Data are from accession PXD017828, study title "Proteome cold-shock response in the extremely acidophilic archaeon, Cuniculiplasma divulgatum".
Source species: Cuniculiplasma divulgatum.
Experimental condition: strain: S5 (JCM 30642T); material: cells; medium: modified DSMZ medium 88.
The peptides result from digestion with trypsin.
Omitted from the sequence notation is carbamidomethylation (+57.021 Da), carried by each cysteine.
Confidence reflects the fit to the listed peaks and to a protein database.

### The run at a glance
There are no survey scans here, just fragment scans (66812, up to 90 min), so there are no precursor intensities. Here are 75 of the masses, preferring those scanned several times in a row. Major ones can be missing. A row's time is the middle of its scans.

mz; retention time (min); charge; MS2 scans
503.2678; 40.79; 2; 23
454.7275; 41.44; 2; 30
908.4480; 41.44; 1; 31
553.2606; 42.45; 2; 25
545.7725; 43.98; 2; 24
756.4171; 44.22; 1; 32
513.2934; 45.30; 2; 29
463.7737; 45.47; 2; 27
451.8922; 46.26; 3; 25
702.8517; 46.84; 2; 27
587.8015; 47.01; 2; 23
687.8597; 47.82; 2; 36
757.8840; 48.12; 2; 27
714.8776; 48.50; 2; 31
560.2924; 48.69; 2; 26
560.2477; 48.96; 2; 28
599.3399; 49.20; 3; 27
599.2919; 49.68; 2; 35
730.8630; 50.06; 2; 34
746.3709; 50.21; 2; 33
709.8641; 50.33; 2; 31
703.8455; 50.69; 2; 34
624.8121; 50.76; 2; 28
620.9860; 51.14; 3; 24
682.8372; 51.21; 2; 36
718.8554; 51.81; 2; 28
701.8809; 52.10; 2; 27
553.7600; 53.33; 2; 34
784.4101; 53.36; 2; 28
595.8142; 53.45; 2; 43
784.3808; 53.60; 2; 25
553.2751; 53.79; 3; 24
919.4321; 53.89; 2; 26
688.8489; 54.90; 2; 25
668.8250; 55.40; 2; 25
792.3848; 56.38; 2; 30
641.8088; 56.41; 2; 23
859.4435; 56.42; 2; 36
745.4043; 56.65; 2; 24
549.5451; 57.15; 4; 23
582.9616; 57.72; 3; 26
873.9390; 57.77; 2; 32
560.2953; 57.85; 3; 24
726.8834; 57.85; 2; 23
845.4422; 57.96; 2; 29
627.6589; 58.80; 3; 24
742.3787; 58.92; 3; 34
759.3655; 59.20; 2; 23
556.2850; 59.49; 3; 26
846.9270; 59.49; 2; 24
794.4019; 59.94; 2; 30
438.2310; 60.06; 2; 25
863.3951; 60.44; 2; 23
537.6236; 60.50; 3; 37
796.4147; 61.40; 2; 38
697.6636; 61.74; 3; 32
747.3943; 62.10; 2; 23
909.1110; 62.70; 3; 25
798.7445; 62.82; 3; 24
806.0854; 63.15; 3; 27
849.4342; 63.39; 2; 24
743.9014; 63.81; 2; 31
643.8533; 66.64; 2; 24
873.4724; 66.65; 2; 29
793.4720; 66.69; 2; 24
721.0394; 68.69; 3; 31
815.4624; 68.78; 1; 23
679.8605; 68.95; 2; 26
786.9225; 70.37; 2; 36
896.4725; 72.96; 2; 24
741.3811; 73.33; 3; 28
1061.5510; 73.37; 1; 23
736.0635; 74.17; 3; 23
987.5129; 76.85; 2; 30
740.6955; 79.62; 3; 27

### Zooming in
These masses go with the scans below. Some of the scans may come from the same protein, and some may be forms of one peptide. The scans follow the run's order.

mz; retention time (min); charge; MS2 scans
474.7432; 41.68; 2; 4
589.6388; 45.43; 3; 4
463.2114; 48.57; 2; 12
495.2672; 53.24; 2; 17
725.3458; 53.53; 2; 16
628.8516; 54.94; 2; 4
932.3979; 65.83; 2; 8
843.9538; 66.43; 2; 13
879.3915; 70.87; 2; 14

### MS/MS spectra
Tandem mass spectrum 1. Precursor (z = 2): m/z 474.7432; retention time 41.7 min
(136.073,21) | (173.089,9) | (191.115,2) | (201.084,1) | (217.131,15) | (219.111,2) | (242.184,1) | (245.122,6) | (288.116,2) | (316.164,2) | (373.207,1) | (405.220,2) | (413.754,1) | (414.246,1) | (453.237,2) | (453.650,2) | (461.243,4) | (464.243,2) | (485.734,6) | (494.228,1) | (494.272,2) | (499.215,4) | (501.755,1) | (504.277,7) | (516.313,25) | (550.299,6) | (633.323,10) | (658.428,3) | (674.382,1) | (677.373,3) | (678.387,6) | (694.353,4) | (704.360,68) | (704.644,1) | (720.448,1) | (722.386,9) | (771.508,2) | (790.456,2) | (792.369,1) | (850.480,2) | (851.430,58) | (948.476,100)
Ranking:
  PFAESIER - high, 99%
Source protein: Large ribosomal subunit protein eL40 (rpl40e, A0A1N5VHK1)
Matched peaks:
(136.073,21) n/a | (173.089,9) n/a | (191.115,2) n/a | (201.084,1) n/a | (217.131,15) n/a | (219.111,2) n/a | (242.184,1) n/a | (245.122,6) n/a | (288.116,2) n/a | (316.164,2) b3 | (373.207,1) n/a | (405.220,2) n/a | (413.754,1) n/a | (414.246,1) n/a | (453.237,2) n/a | (453.650,2) n/a | (461.243,4) n/a | (464.243,2) n/a | (485.734,6) n/a | (494.228,1) n/a | (494.272,2) n/a | (499.215,4) n/a | (501.755,1) n/a | (504.277,7) y4 | (516.313,25) n/a | (550.299,6) n/a | (633.323,10) y5 | (658.428,3) n/a | (674.382,1) n/a | (677.373,3) n/a | (678.387,6) n/a | (694.353,4) n/a | (704.360,68) y6 | (704.644,1) n/a | (720.448,1) n/a | (722.386,9) n/a | (771.508,2) n/a | (790.456,2) n/a | (792.369,1) n/a | (850.480,2) n/a | (851.430,58) y7 | (948.476,100) parent

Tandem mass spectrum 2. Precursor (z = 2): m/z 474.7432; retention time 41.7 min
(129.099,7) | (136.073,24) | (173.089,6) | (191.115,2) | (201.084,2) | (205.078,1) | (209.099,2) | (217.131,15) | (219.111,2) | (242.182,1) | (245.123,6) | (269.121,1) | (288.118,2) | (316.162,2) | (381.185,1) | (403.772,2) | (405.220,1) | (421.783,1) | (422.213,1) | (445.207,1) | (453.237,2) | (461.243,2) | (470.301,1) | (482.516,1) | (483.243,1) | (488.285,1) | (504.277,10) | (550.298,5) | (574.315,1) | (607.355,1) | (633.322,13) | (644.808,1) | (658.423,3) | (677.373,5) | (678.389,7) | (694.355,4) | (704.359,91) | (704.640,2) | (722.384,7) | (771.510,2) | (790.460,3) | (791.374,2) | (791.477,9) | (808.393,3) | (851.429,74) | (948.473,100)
Same precursor as scan 1 and at about the same time. Shared peaks include scan 1's b3, y4, y5, y6 and y7.
Ranking:
  PFAESIER - high, 99%
Source protein: Large ribosomal subunit protein eL40 (rpl40e, A0A1N5VHK1)
Matched peaks:
(129.099,7) n/a | (136.073,24) n/a | (173.089,6) n/a | (191.115,2) n/a | (201.084,2) n/a | (205.078,1) n/a | (209.099,2) n/a | (217.131,15) a2 | (219.111,2) int(FA) | (242.182,1) n/a | (245.123,6) n/a | (269.121,1) n/a | (288.118,2) int(AES) | (316.162,2) b3 | (381.185,1) n/a | (403.772,2) n/a | (405.220,1) n/a | (421.783,1) n/a | (422.213,1) n/a | (445.207,1) b4 | (453.237,2) n/a | (461.243,2) n/a | (470.301,1) n/a | (482.516,1) n/a | (483.243,1) n/a | (488.285,1) n/a | (504.277,10) y4 | (550.298,5) n/a | (574.315,1) n/a | (607.355,1) n/a | (633.322,13) y5 | (644.808,1) n/a | (658.423,3) n/a | (677.373,5) n/a | (678.389,7) n/a | (694.355,4) n/a | (704.359,91) y6 | (704.640,2) n/a | (722.384,7) n/a | (771.510,2) n/a | (790.460,3) n/a | (791.374,2) n/a | (791.477,9) n/a | (808.393,3) n/a | (851.429,74) y7 | (948.473,100) parent

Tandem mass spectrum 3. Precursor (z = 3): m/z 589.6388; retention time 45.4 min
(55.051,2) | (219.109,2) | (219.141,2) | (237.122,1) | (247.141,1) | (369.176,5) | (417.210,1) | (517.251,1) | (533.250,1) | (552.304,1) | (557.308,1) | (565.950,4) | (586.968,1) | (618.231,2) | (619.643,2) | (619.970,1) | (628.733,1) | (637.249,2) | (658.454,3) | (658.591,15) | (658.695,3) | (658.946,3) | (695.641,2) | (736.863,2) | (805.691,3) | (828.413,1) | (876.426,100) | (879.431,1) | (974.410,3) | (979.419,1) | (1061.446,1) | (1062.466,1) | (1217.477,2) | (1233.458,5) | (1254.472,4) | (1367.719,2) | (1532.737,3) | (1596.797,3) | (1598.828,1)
Ranking:
  LGNDSELVLHGGGNASVK - low, 60%
  another sequence or form - low, 40%
Source protein: Short-chain dehydrogenase/reductase SDR (CPM_1329, A0A1N5VDF7), if the peptide is right
Matched peaks:
(55.051,2) n/a | (219.109,2) n/a | (219.141,2) n/a | (237.122,1) n/a | (247.141,1) n/a | (369.176,5) n/a | (417.210,1) n/a | (517.251,1) n/a | (533.250,1) n/a | (552.304,1) n/a | (557.308,1) y6-H2O | (565.950,4) n/a | (586.968,1) n/a | (618.231,2) n/a | (619.643,2) n/a | (619.970,1) n/a | (628.733,1) n/a | (637.249,2) n/a | (658.454,3) n/a | (658.591,15) n/a | (658.695,3) n/a | (658.946,3) n/a | (695.641,2) n/a | (736.863,2) n/a | (805.691,3) n/a | (828.413,1) b8 | (876.426,100) n/a | (879.431,1) n/a | (974.410,3) n/a | (979.419,1) n/a | (1061.446,1) n/a | (1062.466,1) n/a | (1217.477,2) n/a | (1233.458,5) n/a | (1254.472,4) n/a | (1367.719,2) y14 | (1532.737,3) n/a | (1596.797,3) y16 | (1598.828,1) n/a

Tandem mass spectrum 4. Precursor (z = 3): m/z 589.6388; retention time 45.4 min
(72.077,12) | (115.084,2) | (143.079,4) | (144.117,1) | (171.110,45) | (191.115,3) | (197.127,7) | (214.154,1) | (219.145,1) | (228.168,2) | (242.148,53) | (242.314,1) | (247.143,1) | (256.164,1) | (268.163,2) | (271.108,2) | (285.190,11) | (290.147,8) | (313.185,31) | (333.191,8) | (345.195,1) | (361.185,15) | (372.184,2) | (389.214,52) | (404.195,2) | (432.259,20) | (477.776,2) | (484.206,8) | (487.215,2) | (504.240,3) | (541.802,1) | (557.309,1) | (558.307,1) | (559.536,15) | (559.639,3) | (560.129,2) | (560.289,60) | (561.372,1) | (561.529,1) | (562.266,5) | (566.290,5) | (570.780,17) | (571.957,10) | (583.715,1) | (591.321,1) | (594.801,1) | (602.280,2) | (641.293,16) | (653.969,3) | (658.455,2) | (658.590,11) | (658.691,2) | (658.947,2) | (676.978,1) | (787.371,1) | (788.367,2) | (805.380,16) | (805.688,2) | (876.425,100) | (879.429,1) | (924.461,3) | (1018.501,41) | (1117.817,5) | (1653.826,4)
Ranking:
  LGNDSELVLHGGGNASVK - low, 60%
  another sequence or form - low, 40%
Source protein: Short-chain dehydrogenase/reductase SDR (CPM_1329, A0A1N5VDF7), if the peptide is right
Matched peaks:
(72.077,12) n/a | (115.084,2) n/a | (143.079,4) n/a | (144.117,1) n/a | (171.110,45) b2 | (191.115,3) n/a | (197.127,7) n/a | (214.154,1) n/a | (219.145,1) n/a | (228.168,2) y2-H2O | (242.148,53) n/a | (242.314,1) n/a | (247.143,1) n/a | (256.164,1) n/a | (268.163,2) n/a | (271.108,2) n/a | (285.190,11) n/a | (290.147,8) n/a | (313.185,31) n/a | (333.191,8) n/a | (345.195,1) n/a | (361.185,15) n/a | (372.184,2) n/a | (389.214,52) n/a | (404.195,2) n/a | (432.259,20) n/a | (477.776,2) n/a | (484.206,8) n/a | (487.215,2) b5 | (504.240,3) n/a | (541.802,1) n/a | (557.309,1) y6-H2O | (558.307,1) n/a | (559.536,15) n/a | (559.639,3) n/a | (560.129,2) n/a | (560.289,60) n/a | (561.372,1) n/a | (561.529,1) n/a | (562.266,5) n/a | (566.290,5) n/a | (570.780,17) n/a | (571.957,10) n/a | (583.715,1) n/a | (591.321,1) n/a | (594.801,1) n/a | (602.280,2) n/a | (641.293,16) n/a | (653.969,3) n/a | (658.455,2) n/a | (658.590,11) n/a | (658.691,2) n/a | (658.947,2) n/a | (676.978,1) n/a | (787.371,1) n/a | (788.367,2) n/a | (805.380,16) n/a | (805.688,2) n/a | (876.425,100) n/a | (879.429,1) n/a | (924.461,3) b9-NH3 | (1018.501,41) n/a | (1117.817,5) n/a | (1653.826,4) y17

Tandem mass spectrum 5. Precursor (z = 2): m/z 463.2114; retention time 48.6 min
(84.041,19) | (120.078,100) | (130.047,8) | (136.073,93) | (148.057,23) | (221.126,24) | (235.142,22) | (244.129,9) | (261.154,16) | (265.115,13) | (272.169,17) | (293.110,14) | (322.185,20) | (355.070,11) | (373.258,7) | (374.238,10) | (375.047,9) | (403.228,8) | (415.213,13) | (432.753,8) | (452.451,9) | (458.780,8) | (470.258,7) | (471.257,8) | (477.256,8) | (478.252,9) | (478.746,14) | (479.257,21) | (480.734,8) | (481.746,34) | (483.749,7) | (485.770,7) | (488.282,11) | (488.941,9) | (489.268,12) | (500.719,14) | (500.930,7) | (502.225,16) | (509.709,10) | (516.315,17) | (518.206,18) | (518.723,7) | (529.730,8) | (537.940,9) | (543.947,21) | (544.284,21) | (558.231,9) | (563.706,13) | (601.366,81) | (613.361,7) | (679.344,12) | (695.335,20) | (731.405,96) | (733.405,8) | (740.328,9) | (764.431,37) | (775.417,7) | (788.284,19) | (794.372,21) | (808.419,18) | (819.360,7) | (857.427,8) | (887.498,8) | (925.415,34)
Ranking:
  MDEIDFR - fairly high, 90%
Source protein: Short-chain dehydrogenase/reductase SDR (CPM_1329, A0A1N5VDF7)
Matched peaks:
(84.041,19) n/a | (120.078,100) Imm-F | (130.047,8) n/a | (136.073,93) n/a | (148.057,23) n/a | (221.126,24) n/a | (235.142,22) n/a | (244.129,9) n/a | (261.154,16) n/a | (265.115,13) n/a | (272.169,17) n/a | (293.110,14) n/a | (322.185,20) y2 | (355.070,11) n/a | (373.258,7) n/a | (374.238,10) n/a | (375.047,9) n/a | (403.228,8) n/a | (415.213,13) n/a | (432.753,8) n/a | (452.451,9) n/a | (458.780,8) n/a | (470.258,7) n/a | (471.257,8) n/a | (477.256,8) n/a | (478.252,9) n/a | (478.746,14) n/a | (479.257,21) n/a | (480.734,8) n/a | (481.746,34) n/a | (483.749,7) n/a | (485.770,7) n/a | (488.282,11) n/a | (488.941,9) n/a | (489.268,12) n/a | (500.719,14) n/a | (500.930,7) n/a | (502.225,16) n/a | (509.709,10) n/a | (516.315,17) n/a | (518.206,18) n/a | (518.723,7) n/a | (529.730,8) n/a | (537.940,9) n/a | (543.947,21) n/a | (544.284,21) n/a | (558.231,9) n/a | (563.706,13) n/a | (601.366,81) n/a | (613.361,7) n/a | (679.344,12) y5 | (695.335,20) n/a | (731.405,96) n/a | (733.405,8) n/a | (740.328,9) n/a | (764.431,37) n/a | (775.417,7) n/a | (788.284,19) n/a | (794.372,21) y6 | (808.419,18) n/a | (819.360,7) n/a | (857.427,8) n/a | (887.498,8) n/a | (925.415,34) n/a

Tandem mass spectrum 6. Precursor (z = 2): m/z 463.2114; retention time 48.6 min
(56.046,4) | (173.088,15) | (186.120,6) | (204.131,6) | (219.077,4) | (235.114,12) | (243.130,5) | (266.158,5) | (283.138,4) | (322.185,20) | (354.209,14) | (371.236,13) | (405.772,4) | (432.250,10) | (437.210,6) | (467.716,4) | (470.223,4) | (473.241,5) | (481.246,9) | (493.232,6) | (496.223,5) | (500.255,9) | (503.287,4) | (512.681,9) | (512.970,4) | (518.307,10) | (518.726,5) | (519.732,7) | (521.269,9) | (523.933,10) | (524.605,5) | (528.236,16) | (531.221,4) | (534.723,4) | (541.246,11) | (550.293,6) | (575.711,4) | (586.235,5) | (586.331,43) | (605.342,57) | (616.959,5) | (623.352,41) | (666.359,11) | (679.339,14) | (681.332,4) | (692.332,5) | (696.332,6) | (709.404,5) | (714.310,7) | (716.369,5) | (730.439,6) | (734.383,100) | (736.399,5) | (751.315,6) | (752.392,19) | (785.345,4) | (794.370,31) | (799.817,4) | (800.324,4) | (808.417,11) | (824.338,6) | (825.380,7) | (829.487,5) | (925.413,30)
The same precursor as scan 5 and at about the same time. Shared peaks include that scan's y2, y5 and y6.
Ranking:
  MDEIDFR - fairly high, 90%
Source protein: Short-chain dehydrogenase/reductase SDR (CPM_1329, A0A1N5VDF7)
Matched peaks:
(56.046,4) n/a | (173.088,15) n/a | (186.120,6) n/a | (204.131,6) n/a | (219.077,4) a2 | (235.114,12) n/a | (243.130,5) n/a | (266.158,5) n/a | (283.138,4) n/a | (322.185,20) y2 | (354.209,14) n/a | (371.236,13) n/a | (405.772,4) n/a | (432.250,10) n/a | (437.210,6) y3 | (467.716,4) n/a | (470.223,4) n/a | (473.241,5) n/a | (481.246,9) n/a | (493.232,6) n/a | (496.223,5) n/a | (500.255,9) n/a | (503.287,4) n/a | (512.681,9) n/a | (512.970,4) n/a | (518.307,10) n/a | (518.726,5) n/a | (519.732,7) n/a | (521.269,9) n/a | (523.933,10) n/a | (524.605,5) n/a | (528.236,16) n/a | (531.221,4) n/a | (534.723,4) n/a | (541.246,11) n/a | (550.293,6) y4 | (575.711,4) n/a | (586.235,5) n/a | (586.331,43) n/a | (605.342,57) n/a | (616.959,5) n/a | (623.352,41) n/a | (666.359,11) n/a | (679.339,14) y5 | (681.332,4) n/a | (692.332,5) n/a | (696.332,6) n/a | (709.404,5) n/a | (714.310,7) n/a | (716.369,5) n/a | (730.439,6) n/a | (734.383,100) n/a | (736.399,5) n/a | (751.315,6) n/a | (752.392,19) n/a | (785.345,4) n/a | (794.370,31) y6 | (799.817,4) n/a | (800.324,4) n/a | (808.417,11) n/a | (824.338,6) n/a | (825.380,7) n/a | (829.487,5) n/a | (925.413,30) n/a

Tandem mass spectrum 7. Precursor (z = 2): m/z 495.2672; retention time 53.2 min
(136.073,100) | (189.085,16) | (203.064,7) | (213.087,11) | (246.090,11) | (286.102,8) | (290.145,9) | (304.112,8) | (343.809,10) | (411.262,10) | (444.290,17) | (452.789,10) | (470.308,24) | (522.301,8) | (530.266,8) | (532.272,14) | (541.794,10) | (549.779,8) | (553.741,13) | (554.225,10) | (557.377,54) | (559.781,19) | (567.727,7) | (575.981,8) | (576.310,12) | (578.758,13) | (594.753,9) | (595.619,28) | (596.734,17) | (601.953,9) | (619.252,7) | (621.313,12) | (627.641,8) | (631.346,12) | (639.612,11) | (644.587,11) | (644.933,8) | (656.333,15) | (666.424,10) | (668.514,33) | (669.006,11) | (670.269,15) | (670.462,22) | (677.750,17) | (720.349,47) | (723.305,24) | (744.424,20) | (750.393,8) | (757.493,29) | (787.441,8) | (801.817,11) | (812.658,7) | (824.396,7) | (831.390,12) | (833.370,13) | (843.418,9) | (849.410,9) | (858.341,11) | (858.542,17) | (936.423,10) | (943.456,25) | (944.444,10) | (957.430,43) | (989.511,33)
Ranking: not identified

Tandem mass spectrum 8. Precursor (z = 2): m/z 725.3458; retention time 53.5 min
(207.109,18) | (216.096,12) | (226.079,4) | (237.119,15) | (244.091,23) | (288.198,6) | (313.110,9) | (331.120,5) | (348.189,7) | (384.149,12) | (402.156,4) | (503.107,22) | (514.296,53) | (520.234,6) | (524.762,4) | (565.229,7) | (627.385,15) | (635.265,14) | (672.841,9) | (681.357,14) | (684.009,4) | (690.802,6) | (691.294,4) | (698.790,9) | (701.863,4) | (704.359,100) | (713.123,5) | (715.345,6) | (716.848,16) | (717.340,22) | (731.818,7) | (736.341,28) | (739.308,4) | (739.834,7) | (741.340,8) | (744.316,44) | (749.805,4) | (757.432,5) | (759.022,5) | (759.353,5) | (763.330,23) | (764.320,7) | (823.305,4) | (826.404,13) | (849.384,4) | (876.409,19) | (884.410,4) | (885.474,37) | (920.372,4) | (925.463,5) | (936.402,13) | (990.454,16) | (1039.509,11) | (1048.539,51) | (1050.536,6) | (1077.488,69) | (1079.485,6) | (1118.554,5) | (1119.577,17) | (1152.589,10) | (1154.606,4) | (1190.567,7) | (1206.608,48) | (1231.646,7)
Ranking:
  NESAYEELPEIR - high, 99%
Source protein: Short-chain dehydrogenase/reductase SDR (CPM_1329, A0A1N5VDF7)
Matched peaks:
(207.109,18) n/a | (216.096,12) a2 | (226.079,4) b2-H2O | (237.119,15) n/a | (244.091,23) b2 | (288.198,6) y2 | (313.110,9) b3-H2O | (331.120,5) b3 | (348.189,7) n/a | (384.149,12) b4-H2O | (402.156,4) b4 | (503.107,22) n/a | (514.296,53) y4 | (520.234,6) n/a | (524.762,4) y8 2+ | (565.229,7) b5 | (627.385,15) y5 | (635.265,14) n/a | (672.841,9) n/a | (681.357,14) n/a | (684.009,4) n/a | (690.802,6) n/a | (691.294,4) n/a | (698.790,9) n/a | (701.863,4) n/a | (704.359,100) n/a | (713.123,5) n/a | (715.345,6) n/a | (716.848,16) n/a | (717.340,22) n/a | (731.818,7) n/a | (736.341,28) n/a | (739.308,4) n/a | (739.834,7) n/a | (741.340,8) n/a | (744.316,44) n/a | (749.805,4) n/a | (757.432,5) n/a | (759.022,5) n/a | (759.353,5) n/a | (763.330,23) n/a | (764.320,7) n/a | (823.305,4) b7 | (826.404,13) n/a | (849.384,4) n/a | (876.409,19) n/a | (884.410,4) n/a | (885.474,37) y7 | (920.372,4) n/a | (925.463,5) n/a | (936.402,13) b8 | (990.454,16) n/a | (1039.509,11) n/a | (1048.539,51) y8 | (1050.536,6) n/a | (1077.488,69) n/a | (1079.485,6) n/a | (1118.554,5) n/a | (1119.577,17) y9 | (1152.589,10) n/a | (1154.606,4) n/a | (1190.567,7) n/a | (1206.608,48) y10 | (1231.646,7) n/a

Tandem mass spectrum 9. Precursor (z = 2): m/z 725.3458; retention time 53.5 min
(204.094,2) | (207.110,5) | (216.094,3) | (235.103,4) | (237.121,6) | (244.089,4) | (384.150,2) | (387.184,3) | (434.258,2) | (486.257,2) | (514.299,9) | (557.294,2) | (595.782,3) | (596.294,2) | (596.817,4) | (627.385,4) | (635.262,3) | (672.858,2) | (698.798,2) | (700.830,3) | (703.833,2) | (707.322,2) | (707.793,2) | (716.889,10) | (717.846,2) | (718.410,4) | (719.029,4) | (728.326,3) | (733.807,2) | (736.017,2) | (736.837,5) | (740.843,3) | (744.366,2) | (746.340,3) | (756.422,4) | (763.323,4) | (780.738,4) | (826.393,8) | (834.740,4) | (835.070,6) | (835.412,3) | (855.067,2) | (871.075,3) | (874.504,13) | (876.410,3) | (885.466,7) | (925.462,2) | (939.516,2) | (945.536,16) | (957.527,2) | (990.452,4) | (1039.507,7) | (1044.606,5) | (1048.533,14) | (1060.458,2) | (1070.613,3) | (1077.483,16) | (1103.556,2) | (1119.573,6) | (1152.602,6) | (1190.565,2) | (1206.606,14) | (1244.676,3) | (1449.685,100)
The same precursor as scan 8 and at about the same time. Recurring here: scan 8's b2, y4, y5, y7, y8, y9 and y10.
Ranking:
  NESAYEELPEIR - high, 99%
Source protein: Short-chain dehydrogenase/reductase SDR (CPM_1329, A0A1N5VDF7)
Matched peaks:
(204.094,2) n/a | (207.110,5) n/a | (216.094,3) a2 | (235.103,4) n/a | (237.121,6) n/a | (244.089,4) b2 | (384.150,2) b4-H2O | (387.184,3) n/a | (434.258,2) n/a | (486.257,2) n/a | (514.299,9) y4 | (557.294,2) n/a | (595.782,3) n/a | (596.294,2) n/a | (596.817,4) n/a | (627.385,4) y5 | (635.262,3) n/a | (672.858,2) n/a | (698.798,2) n/a | (700.830,3) n/a | (703.833,2) n/a | (707.322,2) n/a | (707.793,2) n/a | (716.889,10) n/a | (717.846,2) n/a | (718.410,4) n/a | (719.029,4) n/a | (728.326,3) n/a | (733.807,2) n/a | (736.017,2) n/a | (736.837,5) n/a | (740.843,3) n/a | (744.366,2) n/a | (746.340,3) n/a | (756.422,4) y6 | (763.323,4) n/a | (780.738,4) n/a | (826.393,8) n/a | (834.740,4) n/a | (835.070,6) n/a | (835.412,3) n/a | (855.067,2) n/a | (871.075,3) n/a | (874.504,13) n/a | (876.410,3) n/a | (885.466,7) y7 | (925.462,2) n/a | (939.516,2) n/a | (945.536,16) n/a | (957.527,2) n/a | (990.452,4) n/a | (1039.507,7) n/a | (1044.606,5) n/a | (1048.533,14) y8 | (1060.458,2) n/a | (1070.613,3) n/a | (1077.483,16) n/a | (1103.556,2) n/a | (1119.573,6) y9 | (1152.602,6) n/a | (1190.565,2) n/a | (1206.606,14) y10 | (1244.676,3) n/a | (1449.685,100) parent

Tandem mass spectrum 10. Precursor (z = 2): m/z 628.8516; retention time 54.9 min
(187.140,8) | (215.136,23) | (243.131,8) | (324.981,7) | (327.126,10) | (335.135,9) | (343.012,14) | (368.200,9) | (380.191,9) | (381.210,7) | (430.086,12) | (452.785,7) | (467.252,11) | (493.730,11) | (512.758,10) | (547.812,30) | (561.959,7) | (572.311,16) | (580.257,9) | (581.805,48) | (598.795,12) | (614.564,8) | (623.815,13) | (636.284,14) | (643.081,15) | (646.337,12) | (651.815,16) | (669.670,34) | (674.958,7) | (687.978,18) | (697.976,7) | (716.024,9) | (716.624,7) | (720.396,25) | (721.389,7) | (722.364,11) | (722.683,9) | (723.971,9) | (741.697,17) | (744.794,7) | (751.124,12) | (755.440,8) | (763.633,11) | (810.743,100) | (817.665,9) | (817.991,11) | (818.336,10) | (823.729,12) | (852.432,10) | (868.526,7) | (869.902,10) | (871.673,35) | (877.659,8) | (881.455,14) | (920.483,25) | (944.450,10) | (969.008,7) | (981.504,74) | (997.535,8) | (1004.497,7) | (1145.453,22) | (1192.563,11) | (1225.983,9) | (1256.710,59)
Ranking:
  ITPDVDGIVLSK - low, 60%
  another sequence or form - low, 40%
Source protein: Short-chain dehydrogenase/reductase SDR (CPM_1329, A0A1N5VDF7), if the peptide is right
Matched peaks:
(187.140,8) n/a | (215.136,23) b2 | (243.131,8) n/a | (324.981,7) n/a | (327.126,10) n/a | (335.135,9) n/a | (343.012,14) n/a | (368.200,9) n/a | (380.191,9) n/a | (381.210,7) n/a | (430.086,12) n/a | (452.785,7) n/a | (467.252,11) n/a | (493.730,11) n/a | (512.758,10) n/a | (547.812,30) n/a | (561.959,7) n/a | (572.311,16) y11 2+ | (580.257,9) n/a | (581.805,48) n/a | (598.795,12) n/a | (614.564,8) n/a | (623.815,13) n/a | (636.284,14) n/a | (643.081,15) n/a | (646.337,12) n/a | (651.815,16) n/a | (669.670,34) n/a | (674.958,7) n/a | (687.978,18) n/a | (697.976,7) n/a | (716.024,9) n/a | (716.624,7) n/a | (720.396,25) n/a | (721.389,7) n/a | (722.364,11) n/a | (722.683,9) n/a | (723.971,9) n/a | (741.697,17) n/a | (744.794,7) n/a | (751.124,12) n/a | (755.440,8) n/a | (763.633,11) n/a | (810.743,100) n/a | (817.665,9) n/a | (817.991,11) n/a | (818.336,10) n/a | (823.729,12) n/a | (852.432,10) n/a | (868.526,7) n/a | (869.902,10) n/a | (871.673,35) n/a | (877.659,8) n/a | (881.455,14) n/a | (920.483,25) n/a | (944.450,10) n/a | (969.008,7) n/a | (981.504,74) n/a | (997.535,8) n/a | (1004.497,7) n/a | (1145.453,22) n/a | (1192.563,11) n/a | (1225.983,9) n/a | (1256.710,59) parent

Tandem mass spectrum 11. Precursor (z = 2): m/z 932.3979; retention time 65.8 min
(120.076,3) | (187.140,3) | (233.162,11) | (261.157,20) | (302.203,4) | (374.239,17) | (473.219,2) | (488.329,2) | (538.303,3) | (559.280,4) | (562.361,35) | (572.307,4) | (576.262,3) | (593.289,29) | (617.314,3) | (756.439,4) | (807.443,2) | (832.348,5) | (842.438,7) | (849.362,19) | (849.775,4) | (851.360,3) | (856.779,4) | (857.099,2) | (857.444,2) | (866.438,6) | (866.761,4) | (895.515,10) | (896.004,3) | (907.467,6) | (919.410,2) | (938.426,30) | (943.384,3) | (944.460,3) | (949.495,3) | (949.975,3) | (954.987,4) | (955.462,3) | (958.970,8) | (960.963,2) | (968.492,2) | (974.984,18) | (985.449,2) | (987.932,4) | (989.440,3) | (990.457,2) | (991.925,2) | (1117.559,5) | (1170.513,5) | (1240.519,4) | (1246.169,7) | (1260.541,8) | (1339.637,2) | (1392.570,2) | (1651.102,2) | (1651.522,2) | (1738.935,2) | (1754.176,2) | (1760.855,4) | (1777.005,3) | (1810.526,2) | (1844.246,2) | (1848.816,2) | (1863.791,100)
Ranking:
  TIEEMSDEEMMSYLR - low, 60%
  another sequence or form - low, 40%
Source protein: Short-chain dehydrogenase/reductase SDR (CPM_1329, A0A1N5VDF7), if the peptide is right
Matched peaks:
(120.076,3) n/a | (187.140,3) a2 | (233.162,11) n/a | (261.157,20) n/a | (302.203,4) n/a | (374.239,17) n/a | (473.219,2) b4 | (488.329,2) n/a | (538.303,3) y4 | (559.280,4) n/a | (562.361,35) n/a | (572.307,4) n/a | (576.262,3) n/a | (593.289,29) n/a | (617.314,3) n/a | (756.439,4) n/a | (807.443,2) n/a | (832.348,5) n/a | (842.438,7) n/a | (849.362,19) n/a | (849.775,4) n/a | (851.360,3) n/a | (856.779,4) n/a | (857.099,2) n/a | (857.444,2) n/a | (866.438,6) n/a | (866.761,4) n/a | (895.515,10) n/a | (896.004,3) n/a | (907.467,6) n/a | (919.410,2) n/a | (938.426,30) n/a | (943.384,3) n/a | (944.460,3) n/a | (949.495,3) n/a | (949.975,3) n/a | (954.987,4) n/a | (955.462,3) n/a | (958.970,8) n/a | (960.963,2) n/a | (968.492,2) n/a | (974.984,18) n/a | (985.449,2) n/a | (987.932,4) n/a | (989.440,3) n/a | (990.457,2) n/a | (991.925,2) n/a | (1117.559,5) n/a | (1170.513,5) n/a | (1240.519,4) n/a | (1246.169,7) n/a | (1260.541,8) y10 | (1339.637,2) n/a | (1392.570,2) n/a | (1651.102,2) n/a | (1651.522,2) n/a | (1738.935,2) n/a | (1754.176,2) n/a | (1760.855,4) n/a | (1777.005,3) n/a | (1810.526,2) n/a | (1844.246,2) n/a | (1848.816,2) n/a | (1863.791,100) parent

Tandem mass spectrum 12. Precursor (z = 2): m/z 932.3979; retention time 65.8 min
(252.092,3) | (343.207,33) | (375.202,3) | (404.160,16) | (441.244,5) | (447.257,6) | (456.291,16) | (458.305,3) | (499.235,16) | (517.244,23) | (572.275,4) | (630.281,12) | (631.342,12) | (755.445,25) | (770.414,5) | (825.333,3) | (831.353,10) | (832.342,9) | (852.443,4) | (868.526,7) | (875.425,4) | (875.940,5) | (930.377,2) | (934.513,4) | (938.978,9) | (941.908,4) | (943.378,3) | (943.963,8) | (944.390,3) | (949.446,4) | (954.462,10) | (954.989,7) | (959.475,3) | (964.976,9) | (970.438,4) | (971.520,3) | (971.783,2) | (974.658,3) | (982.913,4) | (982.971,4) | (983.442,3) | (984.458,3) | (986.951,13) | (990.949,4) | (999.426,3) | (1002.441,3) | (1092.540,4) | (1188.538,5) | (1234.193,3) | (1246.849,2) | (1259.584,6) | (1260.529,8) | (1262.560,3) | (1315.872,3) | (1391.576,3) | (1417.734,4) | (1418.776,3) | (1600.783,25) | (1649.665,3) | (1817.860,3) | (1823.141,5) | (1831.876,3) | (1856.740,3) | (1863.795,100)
Ranking:
  TIEEMSDEEMMSYLR - low, 60%
  another sequence or form - low, 40%
Source protein: Short-chain dehydrogenase/reductase SDR (CPM_1329, A0A1N5VDF7), if the peptide is right
Matched peaks:
(252.092,3) n/a | (343.207,33) n/a | (375.202,3) n/a | (404.160,16) n/a | (441.244,5) n/a | (447.257,6) n/a | (456.291,16) n/a | (458.305,3) n/a | (499.235,16) n/a | (517.244,23) n/a | (572.275,4) n/a | (630.281,12) n/a | (631.342,12) n/a | (755.445,25) n/a | (770.414,5) n/a | (825.333,3) y13 2+ | (831.353,10) n/a | (832.342,9) n/a | (852.443,4) n/a | (868.526,7) n/a | (875.425,4) n/a | (875.940,5) n/a | (930.377,2) n/a | (934.513,4) n/a | (938.978,9) n/a | (941.908,4) n/a | (943.378,3) n/a | (943.963,8) n/a | (944.390,3) n/a | (949.446,4) n/a | (954.462,10) n/a | (954.989,7) n/a | (959.475,3) n/a | (964.976,9) n/a | (970.438,4) n/a | (971.520,3) n/a | (971.783,2) n/a | (974.658,3) n/a | (982.913,4) n/a | (982.971,4) n/a | (983.442,3) n/a | (984.458,3) n/a | (986.951,13) n/a | (990.949,4) n/a | (999.426,3) n/a | (1002.441,3) n/a | (1092.540,4) n/a | (1188.538,5) n/a | (1234.193,3) n/a | (1246.849,2) n/a | (1259.584,6) n/a | (1260.529,8) y10 | (1262.560,3) n/a | (1315.872,3) n/a | (1391.576,3) y11 | (1417.734,4) n/a | (1418.776,3) n/a | (1600.783,25) n/a | (1649.665,3) y13 | (1817.860,3) n/a | (1823.141,5) n/a | (1831.876,3) n/a | (1856.740,3) n/a | (1863.795,100) n/a

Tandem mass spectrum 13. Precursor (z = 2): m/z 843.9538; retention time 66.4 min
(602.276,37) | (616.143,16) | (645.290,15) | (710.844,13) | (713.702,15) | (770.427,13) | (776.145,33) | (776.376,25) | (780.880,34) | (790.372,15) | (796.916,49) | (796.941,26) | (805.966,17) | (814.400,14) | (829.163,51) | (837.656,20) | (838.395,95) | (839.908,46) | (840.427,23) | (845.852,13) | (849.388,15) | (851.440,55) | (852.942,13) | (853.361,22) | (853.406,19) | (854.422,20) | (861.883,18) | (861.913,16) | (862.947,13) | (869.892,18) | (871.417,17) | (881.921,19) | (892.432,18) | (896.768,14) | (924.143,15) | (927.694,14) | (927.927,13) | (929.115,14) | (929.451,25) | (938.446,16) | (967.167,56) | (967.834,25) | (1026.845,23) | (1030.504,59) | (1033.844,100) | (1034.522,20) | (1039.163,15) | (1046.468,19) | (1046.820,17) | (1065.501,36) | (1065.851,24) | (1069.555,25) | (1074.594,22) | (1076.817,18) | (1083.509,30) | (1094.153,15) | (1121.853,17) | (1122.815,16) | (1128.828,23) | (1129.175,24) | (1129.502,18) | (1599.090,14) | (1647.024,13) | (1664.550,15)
Ranking:
  KLAENGSNVVGVDKEK - low, 40%
  another sequence or form - low, 60%
Source protein: Short-chain dehydrogenase/reductase SDR (CPM_1329, A0A1N5VDF7), if the peptide is right
Matched peaks:
(602.276,37) n/a | (616.143,16) n/a | (645.290,15) n/a | (710.844,13) n/a | (713.702,15) n/a | (770.427,13) n/a | (776.145,33) n/a | (776.376,25) n/a | (780.880,34) n/a | (790.372,15) n/a | (796.916,49) n/a | (796.941,26) n/a | (805.966,17) n/a | (814.400,14) b8 | (829.163,51) n/a | (837.656,20) n/a | (838.395,95) n/a | (839.908,46) n/a | (840.427,23) n/a | (845.852,13) n/a | (849.388,15) n/a | (851.440,55) n/a | (852.942,13) n/a | (853.361,22) n/a | (853.406,19) n/a | (854.422,20) n/a | (861.883,18) n/a | (861.913,16) n/a | (862.947,13) n/a | (869.892,18) n/a | (871.417,17) n/a | (881.921,19) n/a | (892.432,18) n/a | (896.768,14) n/a | (924.143,15) n/a | (927.694,14) n/a | (927.927,13) n/a | (929.115,14) n/a | (929.451,25) n/a | (938.446,16) n/a | (967.167,56) n/a | (967.834,25) n/a | (1026.845,23) n/a | (1030.504,59) n/a | (1033.844,100) n/a | (1034.522,20) n/a | (1039.163,15) n/a | (1046.468,19) n/a | (1046.820,17) n/a | (1065.501,36) n/a | (1065.851,24) n/a | (1069.555,25) b11 | (1074.594,22) y10 | (1076.817,18) n/a | (1083.509,30) n/a | (1094.153,15) n/a | (1121.853,17) n/a | (1122.815,16) n/a | (1128.828,23) n/a | (1129.175,24) n/a | (1129.502,18) n/a | (1599.090,14) n/a | (1647.024,13) n/a | (1664.550,15) n/a

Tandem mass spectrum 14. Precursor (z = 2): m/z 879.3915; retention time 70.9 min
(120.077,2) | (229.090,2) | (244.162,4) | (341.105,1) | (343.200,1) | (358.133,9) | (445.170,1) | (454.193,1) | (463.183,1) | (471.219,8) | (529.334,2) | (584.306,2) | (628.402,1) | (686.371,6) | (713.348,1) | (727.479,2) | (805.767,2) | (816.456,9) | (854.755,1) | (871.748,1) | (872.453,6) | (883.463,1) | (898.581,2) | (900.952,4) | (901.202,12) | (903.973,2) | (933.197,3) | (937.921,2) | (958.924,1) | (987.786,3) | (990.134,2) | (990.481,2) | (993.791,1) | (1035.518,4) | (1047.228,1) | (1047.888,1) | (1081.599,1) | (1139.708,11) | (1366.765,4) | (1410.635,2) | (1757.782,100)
Ranking:
  EAFDMEYWPLEEAK - fairly high, 90%
Source protein: Short-chain dehydrogenase/reductase SDR (CPM_1329, A0A1N5VDF7)
Matched peaks:
(120.077,2) n/a | (229.090,2) n/a | (244.162,4) n/a | (341.105,1) n/a | (343.200,1) n/a | (358.133,9) n/a | (445.170,1) b4-H2O | (454.193,1) n/a | (463.183,1) b4 | (471.219,8) n/a | (529.334,2) n/a | (584.306,2) n/a | (628.402,1) n/a | (686.371,6) y6 | (713.348,1) n/a | (727.479,2) n/a | (805.767,2) n/a | (816.456,9) n/a | (854.755,1) n/a | (871.748,1) n/a | (872.453,6) y7 | (883.463,1) n/a | (898.581,2) n/a | (900.952,4) n/a | (901.202,12) n/a | (903.973,2) n/a | (933.197,3) n/a | (937.921,2) n/a | (958.924,1) n/a | (987.786,3) n/a | (990.134,2) n/a | (990.481,2) n/a | (993.791,1) n/a | (1035.518,4) y8 | (1047.228,1) n/a | (1047.888,1) n/a | (1081.599,1) n/a | (1139.708,11) n/a | (1366.765,4) n/a | (1410.635,2) y11 | (1757.782,100) parent

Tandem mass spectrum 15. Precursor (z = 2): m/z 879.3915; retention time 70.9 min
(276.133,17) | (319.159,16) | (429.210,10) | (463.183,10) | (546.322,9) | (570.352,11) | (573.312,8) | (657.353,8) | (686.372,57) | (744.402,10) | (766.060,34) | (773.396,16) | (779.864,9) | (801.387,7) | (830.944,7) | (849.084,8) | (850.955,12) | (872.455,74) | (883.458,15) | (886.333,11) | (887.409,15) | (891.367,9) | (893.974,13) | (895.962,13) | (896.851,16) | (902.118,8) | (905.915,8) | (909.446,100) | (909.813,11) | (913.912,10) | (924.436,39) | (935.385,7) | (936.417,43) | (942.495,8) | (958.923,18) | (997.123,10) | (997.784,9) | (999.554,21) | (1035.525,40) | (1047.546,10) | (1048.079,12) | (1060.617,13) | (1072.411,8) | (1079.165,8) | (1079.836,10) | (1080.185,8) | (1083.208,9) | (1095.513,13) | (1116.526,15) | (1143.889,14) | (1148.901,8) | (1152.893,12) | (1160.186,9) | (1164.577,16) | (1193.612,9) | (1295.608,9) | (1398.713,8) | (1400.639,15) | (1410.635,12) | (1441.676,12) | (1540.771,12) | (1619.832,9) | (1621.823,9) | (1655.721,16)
Same precursor as scan 14 and at about the same time. Shared peaks include scan 14's b4, y6, y7, y8 and y11.
Ranking:
  EAFDMEYWPLEEAK - fairly high, 90%
Source protein: Short-chain dehydrogenase/reductase SDR (CPM_1329, A0A1N5VDF7)
Matched peaks:
(276.133,17) n/a | (319.159,16) n/a | (429.210,10) n/a | (463.183,10) b4 | (546.322,9) n/a | (570.352,11) n/a | (573.312,8) n/a | (657.353,8) n/a | (686.372,57) y6 | (744.402,10) n/a | (766.060,34) n/a | (773.396,16) n/a | (779.864,9) n/a | (801.387,7) n/a | (830.944,7) n/a | (849.084,8) n/a | (850.955,12) n/a | (872.455,74) y7 | (883.458,15) n/a | (886.333,11) b7 | (887.409,15) n/a | (891.367,9) n/a | (893.974,13) n/a | (895.962,13) n/a | (896.851,16) n/a | (902.118,8) n/a | (905.915,8) n/a | (909.446,100) n/a | (909.813,11) n/a | (913.912,10) n/a | (924.436,39) n/a | (935.385,7) n/a | (936.417,43) n/a | (942.495,8) n/a | (958.923,18) n/a | (997.123,10) n/a | (997.784,9) n/a | (999.554,21) n/a | (1035.525,40) y8 | (1047.546,10) n/a | (1048.079,12) n/a | (1060.617,13) n/a | (1072.411,8) b8 | (1079.165,8) n/a | (1079.836,10) n/a | (1080.185,8) n/a | (1083.208,9) n/a | (1095.513,13) n/a | (1116.526,15) n/a | (1143.889,14) n/a | (1148.901,8) n/a | (1152.893,12) n/a | (1160.186,9) n/a | (1164.577,16) y9 | (1193.612,9) n/a | (1295.608,9) y10 | (1398.713,8) n/a | (1400.639,15) n/a | (1410.635,12) y11 | (1441.676,12) n/a | (1540.771,12) n/a | (1619.832,9) n/a | (1621.823,9) n/a | (1655.721,16) n/a

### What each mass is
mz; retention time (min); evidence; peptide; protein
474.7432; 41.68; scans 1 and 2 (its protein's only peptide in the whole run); PFAESIER; rpl40e (rests on one peptide)
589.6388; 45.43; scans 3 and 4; LGNDSELVLHGGGNASVK (uncertain); Short-chain dehydrogenase/reductase SDR (A0A1N5VDF7), if the peptide is right
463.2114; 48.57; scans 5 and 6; MDEIDFR; Short-chain dehydrogenase/reductase SDR (A0A1N5VDF7)
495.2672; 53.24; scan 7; unknown; -
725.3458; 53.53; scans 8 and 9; NESAYEELPEIR; Short-chain dehydrogenase/reductase SDR (A0A1N5VDF7)
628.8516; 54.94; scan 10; ITPDVDGIVLSK (uncertain); Short-chain dehydrogenase/reductase SDR (A0A1N5VDF7), if the peptide is right
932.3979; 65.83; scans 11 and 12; TIEEMSDEEMMSYLR (uncertain); Short-chain dehydrogenase/reductase SDR (A0A1N5VDF7), if the peptide is right
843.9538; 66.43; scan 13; KLAENGSNVVGVDKEK (only a guess); Short-chain dehydrogenase/reductase SDR (A0A1N5VDF7), if the peptide is right
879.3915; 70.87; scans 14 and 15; EAFDMEYWPLEEAK; Short-chain dehydrogenase/reductase SDR (A0A1N5VDF7)

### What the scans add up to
- Scans 5, 6, 8, 9, 14 and 15: 3 peptides of Short-chain dehydrogenase/reductase SDR (CPM_1329, A0A1N5VDF7). These scans cover residues 1-7, 221-232 and 369-382 of its 645 residues. Scans 3, 4, 10, 11, 12 and 13 may belong here too.